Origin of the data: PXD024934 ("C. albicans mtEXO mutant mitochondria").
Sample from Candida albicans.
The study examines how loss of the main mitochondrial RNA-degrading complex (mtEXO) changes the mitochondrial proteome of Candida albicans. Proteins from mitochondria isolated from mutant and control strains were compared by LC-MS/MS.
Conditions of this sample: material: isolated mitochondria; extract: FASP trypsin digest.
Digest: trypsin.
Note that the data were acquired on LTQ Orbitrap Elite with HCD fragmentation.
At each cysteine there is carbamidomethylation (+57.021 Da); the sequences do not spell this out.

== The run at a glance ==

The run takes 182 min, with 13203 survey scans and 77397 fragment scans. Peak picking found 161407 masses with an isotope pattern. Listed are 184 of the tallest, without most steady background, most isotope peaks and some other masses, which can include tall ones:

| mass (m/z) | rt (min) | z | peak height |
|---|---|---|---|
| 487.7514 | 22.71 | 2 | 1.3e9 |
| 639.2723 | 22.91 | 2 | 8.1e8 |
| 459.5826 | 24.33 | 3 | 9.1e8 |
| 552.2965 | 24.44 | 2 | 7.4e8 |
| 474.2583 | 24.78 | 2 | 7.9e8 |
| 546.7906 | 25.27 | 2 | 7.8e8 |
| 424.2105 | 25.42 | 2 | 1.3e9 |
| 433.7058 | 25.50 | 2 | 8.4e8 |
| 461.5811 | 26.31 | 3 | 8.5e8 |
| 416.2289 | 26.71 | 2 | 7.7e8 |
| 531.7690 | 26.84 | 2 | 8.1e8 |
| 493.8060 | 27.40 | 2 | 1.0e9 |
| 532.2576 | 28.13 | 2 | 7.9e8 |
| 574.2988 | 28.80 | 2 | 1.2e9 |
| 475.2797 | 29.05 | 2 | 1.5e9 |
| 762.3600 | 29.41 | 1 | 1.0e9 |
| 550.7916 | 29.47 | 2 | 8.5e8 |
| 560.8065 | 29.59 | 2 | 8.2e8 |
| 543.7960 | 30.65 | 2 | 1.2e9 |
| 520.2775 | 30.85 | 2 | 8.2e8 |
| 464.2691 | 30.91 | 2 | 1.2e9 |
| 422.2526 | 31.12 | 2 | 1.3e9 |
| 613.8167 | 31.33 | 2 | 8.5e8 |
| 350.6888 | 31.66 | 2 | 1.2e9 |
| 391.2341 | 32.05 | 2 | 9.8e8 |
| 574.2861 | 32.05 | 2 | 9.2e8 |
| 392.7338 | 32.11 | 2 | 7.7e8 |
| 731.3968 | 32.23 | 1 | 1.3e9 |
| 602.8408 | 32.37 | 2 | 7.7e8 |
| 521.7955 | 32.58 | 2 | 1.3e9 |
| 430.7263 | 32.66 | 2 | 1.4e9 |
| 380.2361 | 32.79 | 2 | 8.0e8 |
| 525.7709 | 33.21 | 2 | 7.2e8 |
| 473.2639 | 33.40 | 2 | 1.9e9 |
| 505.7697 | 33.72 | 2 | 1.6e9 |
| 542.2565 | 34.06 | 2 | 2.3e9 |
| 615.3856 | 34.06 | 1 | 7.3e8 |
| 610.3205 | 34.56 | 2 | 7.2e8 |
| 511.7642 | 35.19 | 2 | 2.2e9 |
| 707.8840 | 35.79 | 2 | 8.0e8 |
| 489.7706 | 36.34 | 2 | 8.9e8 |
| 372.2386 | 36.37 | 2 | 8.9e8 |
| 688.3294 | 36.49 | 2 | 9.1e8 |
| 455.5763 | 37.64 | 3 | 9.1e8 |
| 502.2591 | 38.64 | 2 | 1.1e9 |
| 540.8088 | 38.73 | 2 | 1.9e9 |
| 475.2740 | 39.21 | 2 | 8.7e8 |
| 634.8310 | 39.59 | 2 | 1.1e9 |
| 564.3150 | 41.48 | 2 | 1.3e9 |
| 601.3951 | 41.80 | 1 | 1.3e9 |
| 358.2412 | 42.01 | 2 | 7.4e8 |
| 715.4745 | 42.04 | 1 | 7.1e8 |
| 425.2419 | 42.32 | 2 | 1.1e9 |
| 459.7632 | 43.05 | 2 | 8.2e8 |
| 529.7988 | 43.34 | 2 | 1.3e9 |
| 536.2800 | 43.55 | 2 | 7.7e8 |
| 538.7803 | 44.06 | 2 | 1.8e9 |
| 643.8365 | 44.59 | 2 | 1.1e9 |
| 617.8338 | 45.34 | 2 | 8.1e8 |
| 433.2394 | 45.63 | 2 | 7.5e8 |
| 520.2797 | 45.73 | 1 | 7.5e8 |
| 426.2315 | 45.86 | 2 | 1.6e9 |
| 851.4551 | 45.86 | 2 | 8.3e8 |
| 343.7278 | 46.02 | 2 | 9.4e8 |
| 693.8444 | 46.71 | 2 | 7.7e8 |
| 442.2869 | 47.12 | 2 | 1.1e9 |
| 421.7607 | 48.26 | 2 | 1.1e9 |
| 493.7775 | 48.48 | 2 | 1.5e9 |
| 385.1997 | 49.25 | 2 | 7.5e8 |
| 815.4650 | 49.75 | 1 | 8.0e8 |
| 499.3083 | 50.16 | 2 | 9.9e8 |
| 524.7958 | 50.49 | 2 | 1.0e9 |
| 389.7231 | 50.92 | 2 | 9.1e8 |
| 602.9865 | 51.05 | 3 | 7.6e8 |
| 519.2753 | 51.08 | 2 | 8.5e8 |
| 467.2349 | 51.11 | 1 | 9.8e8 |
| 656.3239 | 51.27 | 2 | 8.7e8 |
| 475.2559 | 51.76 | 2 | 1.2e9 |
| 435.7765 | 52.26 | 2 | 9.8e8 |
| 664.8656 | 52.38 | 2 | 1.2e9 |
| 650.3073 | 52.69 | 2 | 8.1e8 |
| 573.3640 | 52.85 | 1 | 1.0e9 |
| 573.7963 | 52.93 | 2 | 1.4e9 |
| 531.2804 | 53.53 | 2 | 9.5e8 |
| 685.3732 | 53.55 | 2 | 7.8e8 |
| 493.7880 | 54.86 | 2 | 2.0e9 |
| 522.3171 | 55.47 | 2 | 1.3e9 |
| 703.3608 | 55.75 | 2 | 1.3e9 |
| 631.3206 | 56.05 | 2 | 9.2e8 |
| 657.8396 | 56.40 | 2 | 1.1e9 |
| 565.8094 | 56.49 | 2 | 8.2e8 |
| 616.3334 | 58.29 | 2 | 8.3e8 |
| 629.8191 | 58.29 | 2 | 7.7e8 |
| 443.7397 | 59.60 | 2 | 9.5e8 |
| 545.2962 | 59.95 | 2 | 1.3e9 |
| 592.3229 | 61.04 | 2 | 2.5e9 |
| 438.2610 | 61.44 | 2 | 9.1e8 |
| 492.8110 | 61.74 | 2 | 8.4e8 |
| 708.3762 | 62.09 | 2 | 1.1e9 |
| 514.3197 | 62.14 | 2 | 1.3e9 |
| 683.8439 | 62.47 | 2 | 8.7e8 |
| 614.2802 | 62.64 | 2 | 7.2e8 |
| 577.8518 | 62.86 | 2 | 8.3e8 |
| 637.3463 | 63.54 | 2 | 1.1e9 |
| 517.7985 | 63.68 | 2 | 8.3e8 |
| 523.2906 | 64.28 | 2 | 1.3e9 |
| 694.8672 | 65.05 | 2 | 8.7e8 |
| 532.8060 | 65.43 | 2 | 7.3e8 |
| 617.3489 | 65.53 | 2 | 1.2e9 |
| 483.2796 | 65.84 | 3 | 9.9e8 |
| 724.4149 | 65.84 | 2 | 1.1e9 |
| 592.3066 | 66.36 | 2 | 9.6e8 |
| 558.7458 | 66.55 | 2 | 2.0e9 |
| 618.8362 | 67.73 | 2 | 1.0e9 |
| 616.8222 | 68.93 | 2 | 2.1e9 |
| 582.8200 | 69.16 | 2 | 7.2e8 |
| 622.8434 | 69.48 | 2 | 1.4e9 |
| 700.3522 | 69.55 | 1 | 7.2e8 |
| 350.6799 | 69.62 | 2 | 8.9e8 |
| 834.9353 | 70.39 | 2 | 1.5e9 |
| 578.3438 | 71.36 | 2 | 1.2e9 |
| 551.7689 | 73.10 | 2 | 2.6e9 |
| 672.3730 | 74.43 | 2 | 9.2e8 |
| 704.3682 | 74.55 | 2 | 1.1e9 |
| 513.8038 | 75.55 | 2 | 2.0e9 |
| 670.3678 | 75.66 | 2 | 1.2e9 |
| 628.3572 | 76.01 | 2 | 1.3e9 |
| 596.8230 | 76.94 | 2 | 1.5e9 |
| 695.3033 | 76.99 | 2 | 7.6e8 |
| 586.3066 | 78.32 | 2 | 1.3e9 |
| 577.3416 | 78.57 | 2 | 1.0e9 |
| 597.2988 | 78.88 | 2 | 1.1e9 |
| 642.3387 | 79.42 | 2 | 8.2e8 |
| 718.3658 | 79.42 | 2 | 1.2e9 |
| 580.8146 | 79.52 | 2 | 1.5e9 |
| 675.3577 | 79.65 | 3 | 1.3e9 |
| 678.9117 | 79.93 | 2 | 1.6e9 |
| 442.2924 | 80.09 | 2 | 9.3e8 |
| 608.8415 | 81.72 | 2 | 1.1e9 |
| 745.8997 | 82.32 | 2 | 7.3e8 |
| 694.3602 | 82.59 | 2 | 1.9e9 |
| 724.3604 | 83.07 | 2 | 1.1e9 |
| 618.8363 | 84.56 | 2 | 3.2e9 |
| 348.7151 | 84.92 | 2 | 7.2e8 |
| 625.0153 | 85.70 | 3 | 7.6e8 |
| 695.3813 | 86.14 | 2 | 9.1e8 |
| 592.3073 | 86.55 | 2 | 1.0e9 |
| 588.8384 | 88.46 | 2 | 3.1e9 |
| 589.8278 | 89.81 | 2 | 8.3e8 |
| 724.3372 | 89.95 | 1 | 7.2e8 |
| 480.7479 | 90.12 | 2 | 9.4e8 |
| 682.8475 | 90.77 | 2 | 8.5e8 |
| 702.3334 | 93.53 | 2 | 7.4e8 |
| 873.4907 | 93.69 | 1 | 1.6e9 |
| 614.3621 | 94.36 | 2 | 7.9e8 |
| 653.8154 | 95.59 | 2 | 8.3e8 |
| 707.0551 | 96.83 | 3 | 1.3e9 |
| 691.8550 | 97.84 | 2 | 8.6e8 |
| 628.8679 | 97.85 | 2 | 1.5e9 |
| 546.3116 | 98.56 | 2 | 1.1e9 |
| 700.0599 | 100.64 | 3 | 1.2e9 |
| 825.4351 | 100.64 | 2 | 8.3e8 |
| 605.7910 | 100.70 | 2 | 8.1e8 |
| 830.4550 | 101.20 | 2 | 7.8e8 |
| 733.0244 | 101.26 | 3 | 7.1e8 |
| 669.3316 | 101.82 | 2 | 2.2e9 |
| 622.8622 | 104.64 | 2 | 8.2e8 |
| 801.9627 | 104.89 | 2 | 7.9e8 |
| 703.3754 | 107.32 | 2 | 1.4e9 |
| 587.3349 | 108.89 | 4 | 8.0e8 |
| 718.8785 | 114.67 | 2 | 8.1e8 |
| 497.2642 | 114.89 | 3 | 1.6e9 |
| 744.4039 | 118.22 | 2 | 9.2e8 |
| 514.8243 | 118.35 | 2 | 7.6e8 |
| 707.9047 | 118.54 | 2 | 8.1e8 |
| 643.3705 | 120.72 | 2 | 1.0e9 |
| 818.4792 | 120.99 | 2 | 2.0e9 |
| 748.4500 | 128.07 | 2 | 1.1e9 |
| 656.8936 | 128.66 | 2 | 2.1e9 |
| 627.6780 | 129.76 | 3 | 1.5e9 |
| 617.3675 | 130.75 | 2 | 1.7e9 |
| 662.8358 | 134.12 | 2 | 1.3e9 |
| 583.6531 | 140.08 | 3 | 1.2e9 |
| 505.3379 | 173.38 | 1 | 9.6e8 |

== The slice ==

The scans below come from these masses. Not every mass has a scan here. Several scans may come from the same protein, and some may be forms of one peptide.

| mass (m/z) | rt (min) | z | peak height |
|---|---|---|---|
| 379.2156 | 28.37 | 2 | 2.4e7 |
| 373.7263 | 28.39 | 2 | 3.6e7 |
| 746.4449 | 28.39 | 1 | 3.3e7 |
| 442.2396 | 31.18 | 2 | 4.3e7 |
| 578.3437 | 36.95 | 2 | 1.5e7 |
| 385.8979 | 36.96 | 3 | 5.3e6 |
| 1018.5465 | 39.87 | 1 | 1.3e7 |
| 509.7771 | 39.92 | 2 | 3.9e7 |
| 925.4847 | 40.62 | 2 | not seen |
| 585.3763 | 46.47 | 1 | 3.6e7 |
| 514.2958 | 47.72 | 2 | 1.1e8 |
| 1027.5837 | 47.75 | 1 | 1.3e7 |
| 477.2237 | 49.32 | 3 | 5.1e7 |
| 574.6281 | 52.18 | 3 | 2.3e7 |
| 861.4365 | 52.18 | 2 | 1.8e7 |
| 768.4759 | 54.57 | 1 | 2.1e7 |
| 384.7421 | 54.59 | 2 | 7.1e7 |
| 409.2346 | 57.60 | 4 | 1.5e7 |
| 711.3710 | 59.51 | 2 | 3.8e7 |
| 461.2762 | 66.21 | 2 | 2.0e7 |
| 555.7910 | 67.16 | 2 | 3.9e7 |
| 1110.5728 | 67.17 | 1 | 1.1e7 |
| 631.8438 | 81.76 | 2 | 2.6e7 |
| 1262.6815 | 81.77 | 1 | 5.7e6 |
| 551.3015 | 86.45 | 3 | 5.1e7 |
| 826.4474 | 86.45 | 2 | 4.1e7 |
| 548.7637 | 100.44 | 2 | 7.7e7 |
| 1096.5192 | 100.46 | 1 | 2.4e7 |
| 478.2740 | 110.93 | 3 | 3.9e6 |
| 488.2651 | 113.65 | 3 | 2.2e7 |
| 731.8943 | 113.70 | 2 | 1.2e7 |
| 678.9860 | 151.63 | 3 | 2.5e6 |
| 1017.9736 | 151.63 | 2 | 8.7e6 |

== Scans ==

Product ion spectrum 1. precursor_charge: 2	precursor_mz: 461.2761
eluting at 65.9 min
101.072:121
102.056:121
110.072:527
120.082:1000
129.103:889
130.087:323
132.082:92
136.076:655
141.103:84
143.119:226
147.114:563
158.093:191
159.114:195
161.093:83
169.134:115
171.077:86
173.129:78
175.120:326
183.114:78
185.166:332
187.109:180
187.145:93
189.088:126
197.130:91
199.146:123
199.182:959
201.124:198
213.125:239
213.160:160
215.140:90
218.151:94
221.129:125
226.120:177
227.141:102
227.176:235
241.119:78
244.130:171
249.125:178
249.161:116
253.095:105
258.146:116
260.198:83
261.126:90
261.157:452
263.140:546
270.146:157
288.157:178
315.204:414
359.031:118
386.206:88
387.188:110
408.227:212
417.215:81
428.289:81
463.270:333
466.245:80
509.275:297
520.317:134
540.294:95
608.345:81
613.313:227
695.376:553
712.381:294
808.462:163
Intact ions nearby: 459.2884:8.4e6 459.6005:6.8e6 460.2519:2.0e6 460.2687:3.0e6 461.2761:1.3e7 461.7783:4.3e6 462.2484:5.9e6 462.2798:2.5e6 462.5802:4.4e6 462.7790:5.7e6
Peak annotations: 147.114 = y1, 261.157 = y2, 408.227 = y3, 509.275 = y4, 608.345 = y5, 695.376 = y6, 808.462 = y7, 227.176 = b2, 129.103 = y1-H2O, 130.087 = y1-NH3, 244.130 = y2-NH3, 199.182 = a2, 270.146 = int. SVT-H2O, 288.157 = int. SVT, 120.082 = immonium F
Potential peptides:
1. ILSVTFNK: 99%

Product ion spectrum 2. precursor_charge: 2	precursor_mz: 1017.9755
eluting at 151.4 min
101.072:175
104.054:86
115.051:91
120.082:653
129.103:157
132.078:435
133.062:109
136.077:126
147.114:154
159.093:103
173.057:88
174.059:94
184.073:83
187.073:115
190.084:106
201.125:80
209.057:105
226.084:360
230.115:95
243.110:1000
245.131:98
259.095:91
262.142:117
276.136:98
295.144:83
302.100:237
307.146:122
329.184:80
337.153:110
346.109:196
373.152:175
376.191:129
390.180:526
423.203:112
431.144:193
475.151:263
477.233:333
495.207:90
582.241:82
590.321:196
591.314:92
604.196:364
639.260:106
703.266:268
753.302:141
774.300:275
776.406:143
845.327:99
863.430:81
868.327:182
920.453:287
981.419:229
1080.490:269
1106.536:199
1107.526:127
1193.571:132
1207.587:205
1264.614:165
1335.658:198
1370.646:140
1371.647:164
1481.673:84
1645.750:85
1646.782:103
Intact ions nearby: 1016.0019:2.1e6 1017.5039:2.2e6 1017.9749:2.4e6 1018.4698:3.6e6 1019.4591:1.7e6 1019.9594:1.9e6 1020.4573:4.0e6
Peak annotations: 147.114 = y1, 262.142 = y2, 477.233 = y4, 590.321 = y5, 776.406 = y6, 863.430 = y7, 920.453 = y8, 1106.536 = y9, 1207.587 = y10, 1370.646 = y11, 243.110 = b2, 390.180 = b3, 129.103 = y1-H2O, 1481.673 = y12-NH3, 226.084 = b2-NH3, 373.152 = b3-NH3, 276.136 = int. QF, 295.144 = int. FF, 329.184 = int. LTN, 423.203 = int. QFF, 101.072 = immonium Q, 120.082 = immonium F, 136.077 = immonium Y, 159.093 = immonium W, 1371.647 = y11 isotope
Potential peptides:
1. NQFFQYTWGSWLTNDK: 99%

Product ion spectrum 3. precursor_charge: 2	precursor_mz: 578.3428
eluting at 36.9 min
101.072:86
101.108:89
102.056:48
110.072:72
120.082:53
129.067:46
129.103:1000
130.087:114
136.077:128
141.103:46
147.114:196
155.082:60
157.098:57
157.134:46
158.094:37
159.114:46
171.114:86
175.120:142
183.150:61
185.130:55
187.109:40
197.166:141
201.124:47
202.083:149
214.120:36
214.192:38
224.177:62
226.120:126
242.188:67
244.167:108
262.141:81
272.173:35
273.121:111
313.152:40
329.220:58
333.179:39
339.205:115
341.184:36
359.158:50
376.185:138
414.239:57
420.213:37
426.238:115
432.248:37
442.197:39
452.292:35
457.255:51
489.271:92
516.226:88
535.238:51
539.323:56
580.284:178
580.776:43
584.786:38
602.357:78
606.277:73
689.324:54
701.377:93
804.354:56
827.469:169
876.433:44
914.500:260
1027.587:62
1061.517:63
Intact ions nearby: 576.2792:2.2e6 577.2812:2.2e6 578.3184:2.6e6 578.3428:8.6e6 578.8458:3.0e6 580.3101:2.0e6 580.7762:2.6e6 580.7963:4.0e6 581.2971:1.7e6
Peak annotations: 147.114 = y1, 262.141 = y2, 376.185 = y3, 489.271 = y4, 602.357 = y5, 827.469 = y7, 414.239 = y7++, 914.500 = y8, 1027.587 = y9, 242.188 = b2, 329.220 = b3, 129.103 = y1-H2O, 130.087 = y1-NH3, 359.158 = y3-NH3, 224.177 = b2-H2O, 101.108 = a1, 214.192 = a2, 313.152 = int. SPQ, 339.205 = int. PQL, 426.238 = int. ISPQ, 452.292 = int. PQLI, 101.072 = immonium Q
Potential peptides:
1. KISPQLINDK: 99%

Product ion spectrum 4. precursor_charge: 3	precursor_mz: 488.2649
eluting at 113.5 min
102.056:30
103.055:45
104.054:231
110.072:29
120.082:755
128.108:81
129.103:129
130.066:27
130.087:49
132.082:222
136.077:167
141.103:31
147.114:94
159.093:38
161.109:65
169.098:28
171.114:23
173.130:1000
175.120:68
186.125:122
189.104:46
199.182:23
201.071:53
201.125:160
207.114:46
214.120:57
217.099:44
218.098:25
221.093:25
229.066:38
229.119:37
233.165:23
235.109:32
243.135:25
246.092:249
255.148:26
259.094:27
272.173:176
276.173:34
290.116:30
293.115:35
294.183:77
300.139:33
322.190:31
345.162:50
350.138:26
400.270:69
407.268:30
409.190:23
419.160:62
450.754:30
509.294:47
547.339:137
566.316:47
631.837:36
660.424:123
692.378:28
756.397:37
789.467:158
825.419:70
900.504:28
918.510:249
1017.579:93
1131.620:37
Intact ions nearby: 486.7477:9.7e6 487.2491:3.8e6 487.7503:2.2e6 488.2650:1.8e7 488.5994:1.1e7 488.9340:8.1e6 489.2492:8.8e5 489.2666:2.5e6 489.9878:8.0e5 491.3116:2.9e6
Peak annotations: 175.120 = y1, 272.173 = y2, 400.270 = y3, 547.339 = y4, 660.424 = y5, 789.467 = y6, 918.510 = y7, 1017.579 = y8, 509.294 = y8++, 1131.620 = y9, 566.316 = y9++, 631.837 = y10++, 201.125 = b2, 255.148 = y2-NH3, 900.504 = y7-H2O, 450.754 = y7-H2O++, 173.130 = a2, 186.125 = int. NV-CO, 214.120 = int. NV, 218.098 = int. MN-CO, 229.119 = int. VE, 243.135 = int. EL, 246.092 = int. MN, 259.094 = int. EE, 276.173 = int. FK, 345.162 = int. MNV, 102.056 = immonium E, 104.054 = immonium M, 120.082 = immonium F
Potential peptides:
1. SIMNVEELFKPR: 99%

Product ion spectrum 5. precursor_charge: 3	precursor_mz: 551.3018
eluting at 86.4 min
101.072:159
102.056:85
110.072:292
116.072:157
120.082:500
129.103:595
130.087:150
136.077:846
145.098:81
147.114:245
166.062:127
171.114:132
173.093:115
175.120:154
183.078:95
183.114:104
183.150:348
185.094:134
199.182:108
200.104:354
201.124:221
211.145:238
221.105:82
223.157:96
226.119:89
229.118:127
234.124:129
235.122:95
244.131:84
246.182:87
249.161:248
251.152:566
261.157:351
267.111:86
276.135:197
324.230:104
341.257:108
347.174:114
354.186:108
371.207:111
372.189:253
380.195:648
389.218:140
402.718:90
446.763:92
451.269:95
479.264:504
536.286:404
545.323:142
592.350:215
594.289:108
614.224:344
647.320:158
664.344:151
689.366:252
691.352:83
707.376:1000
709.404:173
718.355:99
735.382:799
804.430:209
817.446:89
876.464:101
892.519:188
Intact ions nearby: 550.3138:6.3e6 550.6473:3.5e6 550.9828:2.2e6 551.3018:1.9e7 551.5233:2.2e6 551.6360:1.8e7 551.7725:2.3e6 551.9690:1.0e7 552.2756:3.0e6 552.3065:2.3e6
Peak annotations: 147.114 = y1, 261.157 = y2, 389.218 = y3, 536.286 = y4, 664.344 = y5, 735.382 = y6, 251.152 = b2, 380.195 = b3, 479.264 = b4, 592.350 = b5, 707.376 = b6, 804.430 = b7, 402.718 = b7++, 129.103 = y1-H2O, 130.087 = y1-NH3, 244.131 = y2-NH3, 371.207 = y3-H2O, 372.189 = y3-NH3, 647.320 = y5-NH3, 718.355 = y6-NH3, 689.366 = b6-H2O, 223.157 = a2, 451.269 = a4, 183.150 = int. PI-CO, 200.104 = int. AQ, 201.124 = int. EV-CO, 211.145 = int. PI, 229.118 = int. EV, 267.111 = int. HE, 276.135 = int. QF, 347.174 = int. AQF, 101.072 = immonium Q, 102.056 = immonium E, 110.072 = immonium H, 120.082 = immonium F
Potential peptides:
1. LHEVIDPIAQFQNK: 99%

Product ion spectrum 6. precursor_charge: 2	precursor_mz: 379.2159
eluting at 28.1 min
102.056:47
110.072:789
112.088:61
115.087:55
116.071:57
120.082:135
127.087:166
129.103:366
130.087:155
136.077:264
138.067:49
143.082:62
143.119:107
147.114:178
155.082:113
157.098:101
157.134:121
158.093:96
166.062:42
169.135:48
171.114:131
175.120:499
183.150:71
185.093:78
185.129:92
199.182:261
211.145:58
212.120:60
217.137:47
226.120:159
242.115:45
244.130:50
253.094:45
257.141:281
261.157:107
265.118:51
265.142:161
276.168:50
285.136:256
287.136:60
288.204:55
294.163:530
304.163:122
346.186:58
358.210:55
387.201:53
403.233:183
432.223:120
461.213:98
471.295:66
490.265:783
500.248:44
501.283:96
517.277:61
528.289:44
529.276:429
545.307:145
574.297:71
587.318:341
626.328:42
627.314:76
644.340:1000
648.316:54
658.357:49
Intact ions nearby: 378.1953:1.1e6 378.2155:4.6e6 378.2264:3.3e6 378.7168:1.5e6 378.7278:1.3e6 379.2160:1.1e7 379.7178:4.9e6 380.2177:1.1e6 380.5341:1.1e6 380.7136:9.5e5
Peak annotations: 175.120 = y1, 304.163 = y2, 403.233 = y3, 490.265 = y4, 587.318 = y5, 294.163 = y5++, 644.340 = y6, 171.114 = b2, 158.093 = y1-NH3, 287.136 = y2-NH3, 626.328 = y6-H2O, 627.314 = y6-NH3, 143.119 = a2, 242.115 = int. GPS, 102.056 = immonium E, 112.088 = immonium R-NH3
Potential peptides:
1. IGPSVER: 99%

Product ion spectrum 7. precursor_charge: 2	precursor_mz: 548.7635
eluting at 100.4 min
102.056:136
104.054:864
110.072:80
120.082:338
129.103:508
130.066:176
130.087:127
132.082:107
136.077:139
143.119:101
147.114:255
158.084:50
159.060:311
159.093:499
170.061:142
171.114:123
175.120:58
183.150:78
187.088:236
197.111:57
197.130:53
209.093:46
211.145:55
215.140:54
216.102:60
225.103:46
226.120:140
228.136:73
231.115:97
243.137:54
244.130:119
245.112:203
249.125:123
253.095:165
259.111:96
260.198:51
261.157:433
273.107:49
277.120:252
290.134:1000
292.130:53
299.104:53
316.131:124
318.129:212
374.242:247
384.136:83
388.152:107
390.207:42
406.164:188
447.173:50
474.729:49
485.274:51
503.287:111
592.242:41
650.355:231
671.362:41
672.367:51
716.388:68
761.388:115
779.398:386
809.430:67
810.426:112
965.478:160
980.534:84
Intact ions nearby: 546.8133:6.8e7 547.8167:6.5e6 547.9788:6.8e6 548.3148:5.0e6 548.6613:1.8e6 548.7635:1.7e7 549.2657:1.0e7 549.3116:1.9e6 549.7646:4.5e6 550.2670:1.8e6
Peak annotations: 147.114 = y1, 261.157 = y2, 374.242 = y3, 503.287 = y4, 650.355 = y5, 779.398 = y6, 390.207 = y6++, 965.478 = y7, 318.129 = b2, 447.173 = b3, 129.103 = y1-H2O, 130.087 = y1-NH3, 244.130 = y2-NH3, 485.274 = y4-H2O, 761.388 = y6-H2O, 474.729 = y7-NH3++, 290.134 = a2, 215.140 = int. EL-CO, 228.136 = int. LN, 243.137 = int. EL, 249.125 = int. EF-CO, 259.111 = int. EF-H2O, 277.120 = int. EF, 316.131 = int. WE, 388.152 = int. EFE-H2O, 406.164 = int. EFE, 592.242 = int. WEFE, 102.056 = immonium E, 104.054 = immonium M, 120.082 = immonium F, 159.093 = immonium W
Potential peptides:
1. MWEFELNK: 99%

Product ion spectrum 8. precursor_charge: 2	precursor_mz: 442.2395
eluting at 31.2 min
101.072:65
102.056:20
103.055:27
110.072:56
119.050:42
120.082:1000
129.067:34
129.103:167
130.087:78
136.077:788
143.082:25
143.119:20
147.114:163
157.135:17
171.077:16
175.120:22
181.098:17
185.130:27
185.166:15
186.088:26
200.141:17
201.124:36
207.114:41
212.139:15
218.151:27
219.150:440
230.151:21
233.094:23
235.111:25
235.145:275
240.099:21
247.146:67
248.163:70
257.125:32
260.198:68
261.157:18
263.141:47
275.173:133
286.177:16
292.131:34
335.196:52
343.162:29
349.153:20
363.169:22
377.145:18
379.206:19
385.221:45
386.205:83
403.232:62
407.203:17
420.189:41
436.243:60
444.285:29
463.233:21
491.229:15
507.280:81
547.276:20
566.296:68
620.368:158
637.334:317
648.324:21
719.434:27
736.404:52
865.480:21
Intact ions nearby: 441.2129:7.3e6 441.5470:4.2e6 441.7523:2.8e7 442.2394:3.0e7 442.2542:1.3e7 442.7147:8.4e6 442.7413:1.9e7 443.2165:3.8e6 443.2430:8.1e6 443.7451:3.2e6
Peak annotations: 147.114 = y1, 218.151 = y2, 275.173 = y3, 403.232 = y4, 566.296 = y5, 637.334 = y6, 736.404 = y7, 247.146 = b2, 129.103 = y1-H2O, 130.087 = y1-NH3, 200.141 = y2-H2O, 201.124 = y2-NH3, 385.221 = y4-H2O, 386.205 = y4-NH3, 463.233 = b4-H2O, 648.324 = b6-H2O, 219.150 = a2, 129.067 = int. GA, 186.088 = int. QG, 207.114 = int. AY-CO, 235.111 = int. AY, 257.125 = int. QGA, 292.131 = int. YQ, 349.153 = int. YQG, 363.169 = int. AYQ, 420.189 = int. AYQG, 101.072 = immonium Q, 120.082 = immonium F, 136.077 = immonium Y
Potential peptides:
1. FVAYQGAK: 99%
Probably mixed in: YVIATSTK/2 at m/z 441.75, with 248.163 = y2, 263.141 = b2, 335.196 = y3, 436.243 = y4, 507.280 = y5, 620.368 = y6, 719.434 = y7

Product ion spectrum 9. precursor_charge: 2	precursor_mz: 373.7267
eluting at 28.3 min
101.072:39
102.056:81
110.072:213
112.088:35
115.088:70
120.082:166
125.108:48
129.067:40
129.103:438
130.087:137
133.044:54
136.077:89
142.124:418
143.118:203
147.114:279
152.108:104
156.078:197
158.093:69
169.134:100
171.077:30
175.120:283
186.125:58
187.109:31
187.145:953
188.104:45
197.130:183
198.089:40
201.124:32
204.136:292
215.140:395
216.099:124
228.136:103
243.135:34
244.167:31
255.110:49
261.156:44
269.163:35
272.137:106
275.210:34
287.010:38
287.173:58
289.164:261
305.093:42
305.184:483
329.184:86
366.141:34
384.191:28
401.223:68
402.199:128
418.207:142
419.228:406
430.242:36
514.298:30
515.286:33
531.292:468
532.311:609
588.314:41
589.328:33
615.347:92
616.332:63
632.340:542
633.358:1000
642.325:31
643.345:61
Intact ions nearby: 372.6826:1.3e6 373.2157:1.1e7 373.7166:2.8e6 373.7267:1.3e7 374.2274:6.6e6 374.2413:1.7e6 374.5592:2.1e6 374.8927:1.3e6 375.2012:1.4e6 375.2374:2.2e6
Peak annotations: 147.114 = y1, 204.136 = y2, 305.184 = y3, 419.228 = y4, 532.311 = y5, 633.358 = y6, 215.140 = b2, 129.103 = y1-H2O, 130.087 = y1-NH3, 186.125 = y2-H2O, 187.109 = y2-NH3, 287.173 = y3-H2O, 402.199 = y4-NH3, 514.298 = y5-H2O, 515.286 = y5-NH3, 615.347 = y6-H2O, 616.332 = y6-NH3, 197.130 = b2-H2O, 187.145 = a2, 188.104 = int. NT-CO, 198.089 = int. NT-H2O, 216.099 = int. NT, 228.136 = int. LN, 329.184 = int. TLN
Potential peptides:
1. ITLNTGK: 99%

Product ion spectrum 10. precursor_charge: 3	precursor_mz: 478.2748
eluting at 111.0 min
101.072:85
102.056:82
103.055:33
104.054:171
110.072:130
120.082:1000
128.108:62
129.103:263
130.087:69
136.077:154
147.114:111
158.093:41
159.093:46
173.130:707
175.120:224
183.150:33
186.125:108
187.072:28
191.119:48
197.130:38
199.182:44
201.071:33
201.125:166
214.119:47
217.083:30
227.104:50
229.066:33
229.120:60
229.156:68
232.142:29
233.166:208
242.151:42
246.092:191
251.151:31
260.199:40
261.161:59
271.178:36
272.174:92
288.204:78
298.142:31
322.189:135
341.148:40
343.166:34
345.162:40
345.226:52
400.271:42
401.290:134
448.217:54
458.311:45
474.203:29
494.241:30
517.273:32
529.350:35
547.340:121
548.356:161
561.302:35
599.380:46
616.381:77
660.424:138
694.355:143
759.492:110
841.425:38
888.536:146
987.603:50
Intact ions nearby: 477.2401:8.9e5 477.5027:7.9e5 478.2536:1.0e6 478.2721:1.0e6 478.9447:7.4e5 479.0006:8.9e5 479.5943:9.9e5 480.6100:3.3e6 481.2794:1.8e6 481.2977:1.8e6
Peak annotations: 175.120 = y1, 272.174 = y2, 400.271 = y3, 547.340 = y4, 660.424 = y5, 759.492 = y6, 888.536 = y7, 987.603 = y8, 201.125 = b2, 158.093 = y1-NH3, 173.130 = a2, 186.125 = int. NV-CO, 214.119 = int. NV, 229.120 = int. VE, 233.166 = int. LF-CO, 246.092 = int. MN, 261.161 = int. LF, 343.166 = int. NVE, 345.162 = int. MNV, 474.203 = int. MNVE, 102.056 = immonium E, 104.054 = immonium M, 120.082 = immonium F
Potential peptides:
1. SIMNVEVLFKPR: 99%

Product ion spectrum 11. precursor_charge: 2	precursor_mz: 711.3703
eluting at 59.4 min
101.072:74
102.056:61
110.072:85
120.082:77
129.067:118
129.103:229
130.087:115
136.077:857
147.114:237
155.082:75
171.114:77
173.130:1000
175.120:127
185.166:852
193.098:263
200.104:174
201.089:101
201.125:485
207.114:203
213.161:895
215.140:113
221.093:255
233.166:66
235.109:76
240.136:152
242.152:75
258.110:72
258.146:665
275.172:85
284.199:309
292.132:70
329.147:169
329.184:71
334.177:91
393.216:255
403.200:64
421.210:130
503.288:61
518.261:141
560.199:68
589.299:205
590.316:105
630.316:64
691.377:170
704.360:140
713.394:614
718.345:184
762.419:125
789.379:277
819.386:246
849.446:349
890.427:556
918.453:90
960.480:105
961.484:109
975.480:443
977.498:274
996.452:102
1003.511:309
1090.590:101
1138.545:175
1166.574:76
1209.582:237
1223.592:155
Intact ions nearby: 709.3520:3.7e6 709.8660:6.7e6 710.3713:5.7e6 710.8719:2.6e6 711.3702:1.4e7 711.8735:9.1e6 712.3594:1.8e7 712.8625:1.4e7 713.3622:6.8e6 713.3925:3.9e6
Peak annotations: 147.114 = y1, 503.288 = y4, 704.360 = y6, 819.386 = y7, 918.453 = y8, 975.480 = y9, 1138.545 = y10, 1209.582 = y11, 213.161 = b2, 284.199 = b3, 129.103 = y1-H2O, 130.087 = y1-NH3, 185.166 = a2, 292.132 = int. AYG, 102.056 = immonium E, 136.077 = immonium Y
Potential peptides:
1. VLAYGVDSNNEIK: 99%
Probably mixed in: SLGYLTAEANEQK/2 at m/z 712.36, with 201.125 = b2, 258.146 = b3, 275.172 = y2, 421.210 = b4, 518.261 = y4, 589.299 = y5, 718.345 = y6, 789.379 = y7, 890.427 = y8, 1003.511 = y9, 1166.574 = y10, 1223.592 = y11

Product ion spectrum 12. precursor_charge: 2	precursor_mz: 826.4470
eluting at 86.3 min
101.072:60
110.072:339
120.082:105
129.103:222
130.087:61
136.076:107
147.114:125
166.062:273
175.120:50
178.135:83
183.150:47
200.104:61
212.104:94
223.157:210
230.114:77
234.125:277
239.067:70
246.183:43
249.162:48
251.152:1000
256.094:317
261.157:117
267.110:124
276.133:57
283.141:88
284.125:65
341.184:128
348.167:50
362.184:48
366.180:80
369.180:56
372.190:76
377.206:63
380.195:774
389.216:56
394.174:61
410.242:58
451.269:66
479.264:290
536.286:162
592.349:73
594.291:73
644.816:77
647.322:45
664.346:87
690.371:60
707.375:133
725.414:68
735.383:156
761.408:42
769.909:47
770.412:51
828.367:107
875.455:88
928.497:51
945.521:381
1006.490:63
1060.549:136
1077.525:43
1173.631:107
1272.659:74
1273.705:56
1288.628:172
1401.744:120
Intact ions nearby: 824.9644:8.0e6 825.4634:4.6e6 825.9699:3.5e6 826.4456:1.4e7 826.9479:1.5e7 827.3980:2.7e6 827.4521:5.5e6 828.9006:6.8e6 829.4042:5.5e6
Same neutral mass as scan 5, at another charge and at about the same time. The peaks in common include scan 5's b5, b6, y1, y2, y3, y4, y5 and y6.
Peak annotations: 147.114 = y1, 261.157 = y2, 389.216 = y3, 536.286 = y4, 664.346 = y5, 735.383 = y6, 945.521 = y8, 1060.549 = y9, 1173.631 = y10, 1401.744 = y12, 769.909 = y13++, 251.152 = b2, 380.195 = b3, 479.264 = b4, 592.349 = b5, 707.375 = b6, 129.103 = y1-H2O, 130.087 = y1-NH3, 372.190 = y3-NH3, 647.322 = y5-NH3, 928.497 = y8-NH3, 362.184 = b3-H2O, 223.157 = a2, 451.269 = a4, 200.104 = int. AQ, 267.110 = int. HE, 276.133 = int. QF, 348.167 = int. HEV-H2O, 366.180 = int. HEV, 410.242 = int. PIAQ, 101.072 = immonium Q, 110.072 = immonium H, 120.082 = immonium F, 770.412 = y13++ isotope
Potential peptides:
1. LHEVIDPIAQFQNK: 99%

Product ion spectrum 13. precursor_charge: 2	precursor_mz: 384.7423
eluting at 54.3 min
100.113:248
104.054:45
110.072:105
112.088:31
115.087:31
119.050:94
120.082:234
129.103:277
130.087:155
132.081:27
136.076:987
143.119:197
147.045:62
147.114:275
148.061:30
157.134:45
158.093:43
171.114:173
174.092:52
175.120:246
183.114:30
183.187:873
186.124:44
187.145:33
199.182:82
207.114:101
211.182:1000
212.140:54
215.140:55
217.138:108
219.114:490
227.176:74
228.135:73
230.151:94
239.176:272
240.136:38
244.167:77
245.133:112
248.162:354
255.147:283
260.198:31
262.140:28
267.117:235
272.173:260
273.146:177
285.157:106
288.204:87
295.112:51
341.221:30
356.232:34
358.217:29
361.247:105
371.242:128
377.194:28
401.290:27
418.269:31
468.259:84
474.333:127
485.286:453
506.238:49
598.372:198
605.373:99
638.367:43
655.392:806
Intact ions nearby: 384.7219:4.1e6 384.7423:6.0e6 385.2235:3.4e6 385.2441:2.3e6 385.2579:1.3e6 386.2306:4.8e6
Peak annotations: 175.120 = y1, 272.173 = y2, 371.242 = y3, 485.286 = y4, 598.372 = y5, 655.392 = y6, 171.114 = b2, 158.093 = y1-NH3, 255.147 = y2-NH3, 468.259 = y4-NH3, 638.367 = y6-NH3, 143.119 = a2, 285.157 = int. GLN, 112.088 = immonium R-NH3
Potential peptides:
1. LGLNVPR: 99%

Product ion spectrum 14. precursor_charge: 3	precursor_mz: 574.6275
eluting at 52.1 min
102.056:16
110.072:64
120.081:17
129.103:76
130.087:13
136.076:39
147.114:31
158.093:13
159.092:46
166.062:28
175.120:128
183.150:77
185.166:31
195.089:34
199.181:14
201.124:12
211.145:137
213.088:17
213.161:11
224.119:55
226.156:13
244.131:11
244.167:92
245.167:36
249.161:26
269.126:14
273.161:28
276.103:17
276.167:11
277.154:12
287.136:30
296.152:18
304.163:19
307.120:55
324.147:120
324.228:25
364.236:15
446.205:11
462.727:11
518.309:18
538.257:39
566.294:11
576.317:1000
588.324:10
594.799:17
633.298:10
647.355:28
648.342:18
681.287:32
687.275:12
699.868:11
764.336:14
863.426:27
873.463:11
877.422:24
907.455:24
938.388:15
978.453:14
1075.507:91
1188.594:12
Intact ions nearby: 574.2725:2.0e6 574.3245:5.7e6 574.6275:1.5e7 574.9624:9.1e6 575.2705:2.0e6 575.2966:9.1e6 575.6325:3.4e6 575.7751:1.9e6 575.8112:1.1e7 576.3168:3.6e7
Peak annotations: 175.120 = y1, 518.309 = y4, 863.426 = y7, 978.453 = y8, 1188.594 = y10, 594.799 = y10++, 699.868 = y12++, 324.147 = b2, 158.093 = y1-NH3, 296.152 = a2, 324.228 = int. PLL, 102.056 = immonium E, 110.072 = immonium H, 159.092 = immonium W
Potential peptides:
1. WHPLLPDSEETNKR: 99%

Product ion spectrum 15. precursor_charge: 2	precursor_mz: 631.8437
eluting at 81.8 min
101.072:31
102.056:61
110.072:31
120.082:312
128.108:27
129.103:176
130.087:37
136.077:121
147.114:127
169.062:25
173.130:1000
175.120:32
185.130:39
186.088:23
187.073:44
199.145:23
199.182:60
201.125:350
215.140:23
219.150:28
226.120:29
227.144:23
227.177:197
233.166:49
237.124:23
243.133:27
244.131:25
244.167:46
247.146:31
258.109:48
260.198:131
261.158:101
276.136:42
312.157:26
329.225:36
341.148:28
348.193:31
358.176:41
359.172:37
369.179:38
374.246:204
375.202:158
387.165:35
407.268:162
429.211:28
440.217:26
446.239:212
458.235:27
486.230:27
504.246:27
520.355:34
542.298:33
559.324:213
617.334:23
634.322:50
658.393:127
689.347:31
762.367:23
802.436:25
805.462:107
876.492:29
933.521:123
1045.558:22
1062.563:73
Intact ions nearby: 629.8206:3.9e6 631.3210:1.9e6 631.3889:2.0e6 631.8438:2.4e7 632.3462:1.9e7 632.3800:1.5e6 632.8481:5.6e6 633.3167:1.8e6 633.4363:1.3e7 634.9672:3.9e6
Peak annotations: 147.114 = y1, 261.158 = y2, 375.202 = y3, 446.239 = y4, 559.324 = y5, 658.393 = y6, 805.462 = y7, 876.492 = y8, 933.521 = y9, 1062.563 = y10, 201.125 = b2, 129.103 = y1-H2O, 130.087 = y1-NH3, 244.131 = y2-NH3, 358.176 = y3-NH3, 429.211 = y4-NH3, 542.298 = y5-NH3, 312.157 = b3-H2O, 369.179 = b4-H2O, 440.217 = b5-H2O, 173.130 = a2, 169.062 = int. EG-H2O, 185.130 = int. LA, 186.088 = int. AN, 187.073 = int. EG, 215.140 = int. LE-CO, 219.150 = int. FV-CO, 243.133 = int. LE, 247.146 = int. FV, 258.109 = int. EGA, 276.136 = int. GAF, 102.056 = immonium E, 120.082 = immonium F
Potential peptides:
1. SLEGAFVLANNK: 99%

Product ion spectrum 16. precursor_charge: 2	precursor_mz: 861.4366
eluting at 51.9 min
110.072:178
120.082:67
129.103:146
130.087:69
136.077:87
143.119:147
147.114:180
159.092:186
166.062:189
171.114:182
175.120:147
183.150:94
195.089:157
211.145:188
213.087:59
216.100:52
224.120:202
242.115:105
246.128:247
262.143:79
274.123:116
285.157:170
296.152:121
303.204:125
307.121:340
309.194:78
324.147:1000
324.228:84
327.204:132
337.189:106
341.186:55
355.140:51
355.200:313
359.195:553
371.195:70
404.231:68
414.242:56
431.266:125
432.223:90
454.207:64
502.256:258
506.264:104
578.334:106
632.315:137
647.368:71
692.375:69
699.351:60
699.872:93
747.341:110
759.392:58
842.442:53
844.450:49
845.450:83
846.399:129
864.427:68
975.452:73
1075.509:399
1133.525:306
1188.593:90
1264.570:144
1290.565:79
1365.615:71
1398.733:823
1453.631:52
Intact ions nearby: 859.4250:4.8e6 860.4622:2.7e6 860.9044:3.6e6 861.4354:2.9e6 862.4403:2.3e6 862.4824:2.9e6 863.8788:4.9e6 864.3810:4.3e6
Same neutral mass as scan 14, in a different charge state and at about the same time. Shared peaks include that scan's b2, y1, y10 and y12++.
Peak annotations: 175.120 = y1, 432.223 = y7++, 1188.593 = y10, 1398.733 = y12, 699.872 = y12++, 324.147 = b2, 647.368 = b5, 1075.509 = b9, 846.399 = y7-NH3, 759.392 = y13-H2O++, 296.152 = a2, 324.228 = int. PLL, 110.072 = immonium H, 159.092 = immonium W
Potential peptides:
1. WHPLLPDSEETNKR: 90%

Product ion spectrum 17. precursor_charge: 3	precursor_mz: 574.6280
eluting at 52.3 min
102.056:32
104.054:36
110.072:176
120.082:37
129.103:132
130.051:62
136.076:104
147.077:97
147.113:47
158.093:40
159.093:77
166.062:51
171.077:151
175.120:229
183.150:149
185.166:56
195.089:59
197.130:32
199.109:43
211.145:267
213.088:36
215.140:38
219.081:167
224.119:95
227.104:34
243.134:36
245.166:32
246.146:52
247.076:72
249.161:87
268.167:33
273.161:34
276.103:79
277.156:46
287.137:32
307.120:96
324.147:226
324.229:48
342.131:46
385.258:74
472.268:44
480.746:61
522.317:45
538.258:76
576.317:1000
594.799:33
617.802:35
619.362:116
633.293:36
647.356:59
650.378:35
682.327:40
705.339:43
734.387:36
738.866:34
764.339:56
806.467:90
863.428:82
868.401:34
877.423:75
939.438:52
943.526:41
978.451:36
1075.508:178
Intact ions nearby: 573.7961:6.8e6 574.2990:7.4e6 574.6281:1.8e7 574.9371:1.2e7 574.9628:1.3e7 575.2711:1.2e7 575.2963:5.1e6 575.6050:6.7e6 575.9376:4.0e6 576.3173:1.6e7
The same precursor as scan 14 and at about the same time. Recurring here: that scan's b2, y1, y7, y8 and y10++.
Peak annotations: 175.120 = y1, 863.428 = y7, 978.451 = y8, 594.799 = y10++, 324.147 = b2, 1075.508 = b9, 538.258 = b9++, 158.093 = y1-NH3, 324.229 = int. PLL, 102.056 = immonium E, 110.072 = immonium H, 159.093 = immonium W
Potential peptides:
1. WHPLLPDSEETNKR: 99%

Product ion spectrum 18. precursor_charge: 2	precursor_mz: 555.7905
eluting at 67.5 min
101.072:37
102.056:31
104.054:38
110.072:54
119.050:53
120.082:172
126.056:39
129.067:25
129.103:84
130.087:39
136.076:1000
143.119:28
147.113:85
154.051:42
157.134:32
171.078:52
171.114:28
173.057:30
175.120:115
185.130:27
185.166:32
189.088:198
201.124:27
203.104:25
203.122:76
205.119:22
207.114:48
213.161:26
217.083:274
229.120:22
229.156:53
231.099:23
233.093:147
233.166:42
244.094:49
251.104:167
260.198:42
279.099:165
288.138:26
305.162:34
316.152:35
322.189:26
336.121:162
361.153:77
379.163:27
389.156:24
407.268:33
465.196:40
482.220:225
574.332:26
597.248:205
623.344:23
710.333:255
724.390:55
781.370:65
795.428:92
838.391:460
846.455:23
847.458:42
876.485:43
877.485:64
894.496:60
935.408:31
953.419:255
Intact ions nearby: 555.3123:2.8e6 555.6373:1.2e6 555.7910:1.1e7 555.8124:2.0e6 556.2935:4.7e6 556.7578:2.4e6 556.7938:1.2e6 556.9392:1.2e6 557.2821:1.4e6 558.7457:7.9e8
Peak annotations: 147.113 = y1, 260.198 = y2, 407.268 = y3, 623.344 = y5, 724.390 = y6, 795.428 = y7, 894.496 = y8, 217.083 = b2, 316.152 = b3, 129.103 = y1-H2O, 130.087 = y1-NH3, 876.485 = y8-H2O, 189.088 = a2, 102.056 = immonium E, 120.082 = immonium F
Potential peptides:
1. SEVATTDFLK: 99%

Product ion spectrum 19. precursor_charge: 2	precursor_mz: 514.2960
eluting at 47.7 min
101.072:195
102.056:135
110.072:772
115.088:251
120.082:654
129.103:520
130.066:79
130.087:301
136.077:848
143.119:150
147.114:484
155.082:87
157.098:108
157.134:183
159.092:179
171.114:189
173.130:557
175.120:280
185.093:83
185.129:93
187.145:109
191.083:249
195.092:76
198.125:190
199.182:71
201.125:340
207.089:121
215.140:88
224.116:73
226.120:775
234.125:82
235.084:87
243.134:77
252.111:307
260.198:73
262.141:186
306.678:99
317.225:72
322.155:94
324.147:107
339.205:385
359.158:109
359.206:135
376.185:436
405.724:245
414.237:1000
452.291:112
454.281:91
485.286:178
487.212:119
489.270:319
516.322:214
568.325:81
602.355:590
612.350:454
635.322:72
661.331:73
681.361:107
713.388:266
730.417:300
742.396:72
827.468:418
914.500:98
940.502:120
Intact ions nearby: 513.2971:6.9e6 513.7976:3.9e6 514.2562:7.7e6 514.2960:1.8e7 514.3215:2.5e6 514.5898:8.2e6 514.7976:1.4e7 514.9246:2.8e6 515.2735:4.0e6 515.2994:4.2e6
Relative to scan 3, the neutral mass is about 128.09 Da lighter. Recurring here: that scan's y1, y2, y3, y4, y5, y7, y7++ and y8. Moved by the same mass: scan 3's b3 to 201.125 (b2 here).
Peak annotations: 147.114 = y1, 262.141 = y2, 376.185 = y3, 489.270 = y4, 602.355 = y5, 730.417 = y6, 827.468 = y7, 414.237 = y7++, 914.500 = y8, 201.125 = b2, 129.103 = y1-H2O, 130.087 = y1-NH3, 359.158 = y3-NH3, 713.388 = y6-NH3, 405.724 = y7-NH3++, 173.130 = a2, 339.205 = int. PQL, 452.291 = int. PQLI, 681.361 = int. PQLIND, 101.072 = immonium Q
Potential peptides:
1. ISPQLINDK: 99%

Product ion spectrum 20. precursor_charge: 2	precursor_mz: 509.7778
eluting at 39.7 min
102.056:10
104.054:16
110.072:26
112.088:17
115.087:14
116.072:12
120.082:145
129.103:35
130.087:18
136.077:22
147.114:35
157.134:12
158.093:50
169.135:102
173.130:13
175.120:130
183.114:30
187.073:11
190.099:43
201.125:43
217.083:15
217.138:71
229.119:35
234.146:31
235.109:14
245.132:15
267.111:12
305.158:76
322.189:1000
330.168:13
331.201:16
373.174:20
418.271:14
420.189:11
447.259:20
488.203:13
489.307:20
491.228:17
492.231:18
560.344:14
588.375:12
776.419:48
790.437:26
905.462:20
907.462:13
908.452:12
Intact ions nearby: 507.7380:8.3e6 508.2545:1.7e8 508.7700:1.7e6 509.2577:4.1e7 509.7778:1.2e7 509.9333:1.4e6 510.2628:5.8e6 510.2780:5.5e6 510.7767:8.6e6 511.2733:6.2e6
Peak annotations: 147.114 = y1, 234.146 = y2, 418.271 = y4, 489.307 = y5, 588.375 = y6, 790.437 = y8, 905.462 = y9, 229.119 = b2, 129.103 = y1-H2O, 130.087 = y1-NH3, 201.125 = a2
Potential peptides:
1. LDSDVAIASK: 90%

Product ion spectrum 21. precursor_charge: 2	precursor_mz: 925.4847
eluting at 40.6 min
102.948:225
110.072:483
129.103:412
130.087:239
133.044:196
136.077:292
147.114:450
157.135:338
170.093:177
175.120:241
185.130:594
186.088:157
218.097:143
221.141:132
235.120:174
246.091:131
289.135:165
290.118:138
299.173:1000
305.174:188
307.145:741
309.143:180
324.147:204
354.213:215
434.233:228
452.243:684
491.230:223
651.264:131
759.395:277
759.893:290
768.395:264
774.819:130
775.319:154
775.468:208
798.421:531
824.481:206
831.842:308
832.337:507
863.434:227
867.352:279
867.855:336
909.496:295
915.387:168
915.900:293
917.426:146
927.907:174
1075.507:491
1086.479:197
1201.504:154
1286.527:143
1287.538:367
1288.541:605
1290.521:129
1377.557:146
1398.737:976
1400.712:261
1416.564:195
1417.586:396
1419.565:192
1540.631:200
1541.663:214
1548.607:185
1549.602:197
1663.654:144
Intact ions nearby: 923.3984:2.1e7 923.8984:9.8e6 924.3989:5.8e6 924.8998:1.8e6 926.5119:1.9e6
Compared with scan 17, this peptide measures about 128.09 Da heavier. Recurring here: scan 17's y1 and y7. Moved by the same mass: that scan's b2 to 452.243 (b3 here).
Peak annotations: 175.120 = y1, 863.434 = y7, 1075.507 = y9, 1398.737 = y12, 768.395 = y13++, 452.243 = b3, 775.468 = b6, 759.395 = y13-H2O++, 759.893 = y13-NH3++, 434.233 = b3-H2O, 110.072 = immonium H
Potential peptides:
1. KWHPLLPDSEETNKR: 90%

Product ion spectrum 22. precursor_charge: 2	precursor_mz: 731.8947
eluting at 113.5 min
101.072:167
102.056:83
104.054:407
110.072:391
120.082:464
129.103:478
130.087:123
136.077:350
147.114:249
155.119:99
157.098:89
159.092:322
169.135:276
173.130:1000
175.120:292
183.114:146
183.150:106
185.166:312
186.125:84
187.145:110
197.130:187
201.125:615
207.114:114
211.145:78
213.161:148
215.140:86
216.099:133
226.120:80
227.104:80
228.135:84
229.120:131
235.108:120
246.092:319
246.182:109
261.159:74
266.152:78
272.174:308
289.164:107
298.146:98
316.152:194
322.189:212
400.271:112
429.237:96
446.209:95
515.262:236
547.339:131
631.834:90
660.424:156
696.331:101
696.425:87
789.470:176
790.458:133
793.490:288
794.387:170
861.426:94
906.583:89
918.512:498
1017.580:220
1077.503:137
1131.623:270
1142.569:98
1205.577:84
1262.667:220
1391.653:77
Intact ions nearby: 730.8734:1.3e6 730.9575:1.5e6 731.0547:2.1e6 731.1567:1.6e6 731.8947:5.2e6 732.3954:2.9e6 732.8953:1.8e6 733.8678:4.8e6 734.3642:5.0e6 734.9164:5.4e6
Same neutral mass as scan 4, in a different charge state and at about the same time. The peaks in common include scan 4's y3, y4, y5, y6, y7, y8, y9 and y10++.
Peak annotations: 175.120 = y1, 272.174 = y2, 400.271 = y3, 547.339 = y4, 660.424 = y5, 789.470 = y6, 918.512 = y7, 1017.580 = y8, 1131.623 = y9, 1262.667 = y10, 631.834 = y10++, 201.125 = b2, 446.209 = b4, 183.114 = b2-H2O, 173.130 = a2, 229.120 = int. VE, 246.092 = int. MN, 102.056 = immonium E, 104.054 = immonium M, 120.082 = immonium F
Potential peptides:
1. SIMNVEELFKPR: 99%

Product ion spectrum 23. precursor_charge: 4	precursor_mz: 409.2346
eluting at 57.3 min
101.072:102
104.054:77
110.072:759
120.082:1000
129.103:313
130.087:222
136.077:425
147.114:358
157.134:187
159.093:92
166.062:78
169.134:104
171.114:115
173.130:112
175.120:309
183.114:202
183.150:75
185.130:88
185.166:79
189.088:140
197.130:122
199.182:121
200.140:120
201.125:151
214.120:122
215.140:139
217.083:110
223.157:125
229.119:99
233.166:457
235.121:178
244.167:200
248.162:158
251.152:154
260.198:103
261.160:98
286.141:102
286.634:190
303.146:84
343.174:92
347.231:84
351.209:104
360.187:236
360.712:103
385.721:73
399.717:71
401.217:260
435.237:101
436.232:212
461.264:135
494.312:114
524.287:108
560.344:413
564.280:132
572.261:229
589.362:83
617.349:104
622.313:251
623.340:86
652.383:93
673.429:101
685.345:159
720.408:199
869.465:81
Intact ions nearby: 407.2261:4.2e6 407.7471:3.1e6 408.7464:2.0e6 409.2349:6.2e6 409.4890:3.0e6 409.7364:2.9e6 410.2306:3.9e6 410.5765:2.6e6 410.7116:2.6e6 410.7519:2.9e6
Peak annotations: 147.114 = y1, 260.198 = y2, 494.312 = y4, 652.383 = y6, 229.119 = b3++, 572.261 = b4, 286.634 = b4++, 685.345 = b5, 343.174 = b5++, 399.717 = b6++, 869.465 = b7, 435.237 = b7++, 129.103 = y1-H2O, 130.087 = y1-NH3, 303.146 = b2-NH3, 110.072 = immonium H, 136.077 = immonium Y
Potential peptides:
1. YRHDLIAIASPHIK: 90%

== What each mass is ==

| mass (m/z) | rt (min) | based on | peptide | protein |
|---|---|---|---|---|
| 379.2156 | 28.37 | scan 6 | IGPSVER | AIM9 |
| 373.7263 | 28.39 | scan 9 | ITLNTGK | AIM9 |
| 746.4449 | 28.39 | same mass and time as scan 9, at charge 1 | ITLNTGK | AIM9 |
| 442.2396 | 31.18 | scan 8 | FVAYQGAK | AIM9 |
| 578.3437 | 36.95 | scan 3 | KISPQLINDK | AIM9 |
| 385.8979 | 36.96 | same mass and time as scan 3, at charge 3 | KISPQLINDK | AIM9 |
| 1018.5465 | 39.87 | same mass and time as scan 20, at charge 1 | LDSDVAIASK | AIM9 |
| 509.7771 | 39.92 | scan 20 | LDSDVAIASK | AIM9 |
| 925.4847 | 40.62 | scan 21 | KWHPLLPDSEETNKR | AIM9 |
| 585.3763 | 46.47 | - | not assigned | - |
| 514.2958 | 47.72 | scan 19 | ISPQLINDK | AIM9 |
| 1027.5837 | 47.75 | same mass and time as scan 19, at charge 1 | ISPQLINDK | AIM9 |
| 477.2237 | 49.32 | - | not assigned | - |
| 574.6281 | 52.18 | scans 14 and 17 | WHPLLPDSEETNKR | AIM9 |
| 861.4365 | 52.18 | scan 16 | WHPLLPDSEETNKR | AIM9 |
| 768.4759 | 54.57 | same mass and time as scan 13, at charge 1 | LGLNVPR | AIM9 |
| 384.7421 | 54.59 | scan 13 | LGLNVPR | AIM9 |
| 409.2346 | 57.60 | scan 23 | YRHDLIAIASPHIK | AIM9 |
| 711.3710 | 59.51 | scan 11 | VLAYGVDSNNEIK | AIM9 |
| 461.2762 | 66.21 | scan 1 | ILSVTFNK | AIM9 |
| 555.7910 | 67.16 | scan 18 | SEVATTDFLK | AIM9 |
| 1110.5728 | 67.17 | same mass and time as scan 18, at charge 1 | SEVATTDFLK | AIM9 |
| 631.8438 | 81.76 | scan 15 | SLEGAFVLANNK | AIM9 |
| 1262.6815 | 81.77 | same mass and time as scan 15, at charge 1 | SLEGAFVLANNK | AIM9 |
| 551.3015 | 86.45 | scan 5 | LHEVIDPIAQFQNK | AIM9 |
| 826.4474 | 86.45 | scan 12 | LHEVIDPIAQFQNK | AIM9 |
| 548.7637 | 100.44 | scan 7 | MWEFELNK | AIM9 |
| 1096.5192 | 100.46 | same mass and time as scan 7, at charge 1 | MWEFELNK | AIM9 |
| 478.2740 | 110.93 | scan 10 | SIMNVEVLFKPR | a variant or close relative of AIM9 |
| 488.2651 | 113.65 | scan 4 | SIMNVEELFKPR | AIM9 |
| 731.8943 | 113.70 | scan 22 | SIMNVEELFKPR | AIM9 |
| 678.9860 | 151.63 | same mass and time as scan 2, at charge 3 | NQFFQYTWGSWLTNDK | AIM9 |
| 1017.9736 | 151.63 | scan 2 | NQFFQYTWGSWLTNDK | AIM9 |

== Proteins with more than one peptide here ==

- Scans 1, 2, 3, 4, 5, 6, 7, 8, 9, 10, 11, 12, 13, 14, 15, 16, 17, 18, 19, 20, 21, 22 and 23: 19 peptides of Altered inheritance of mitochondria protein 9, mitochondrial (AIM9, Q5A922) or of its close relatives.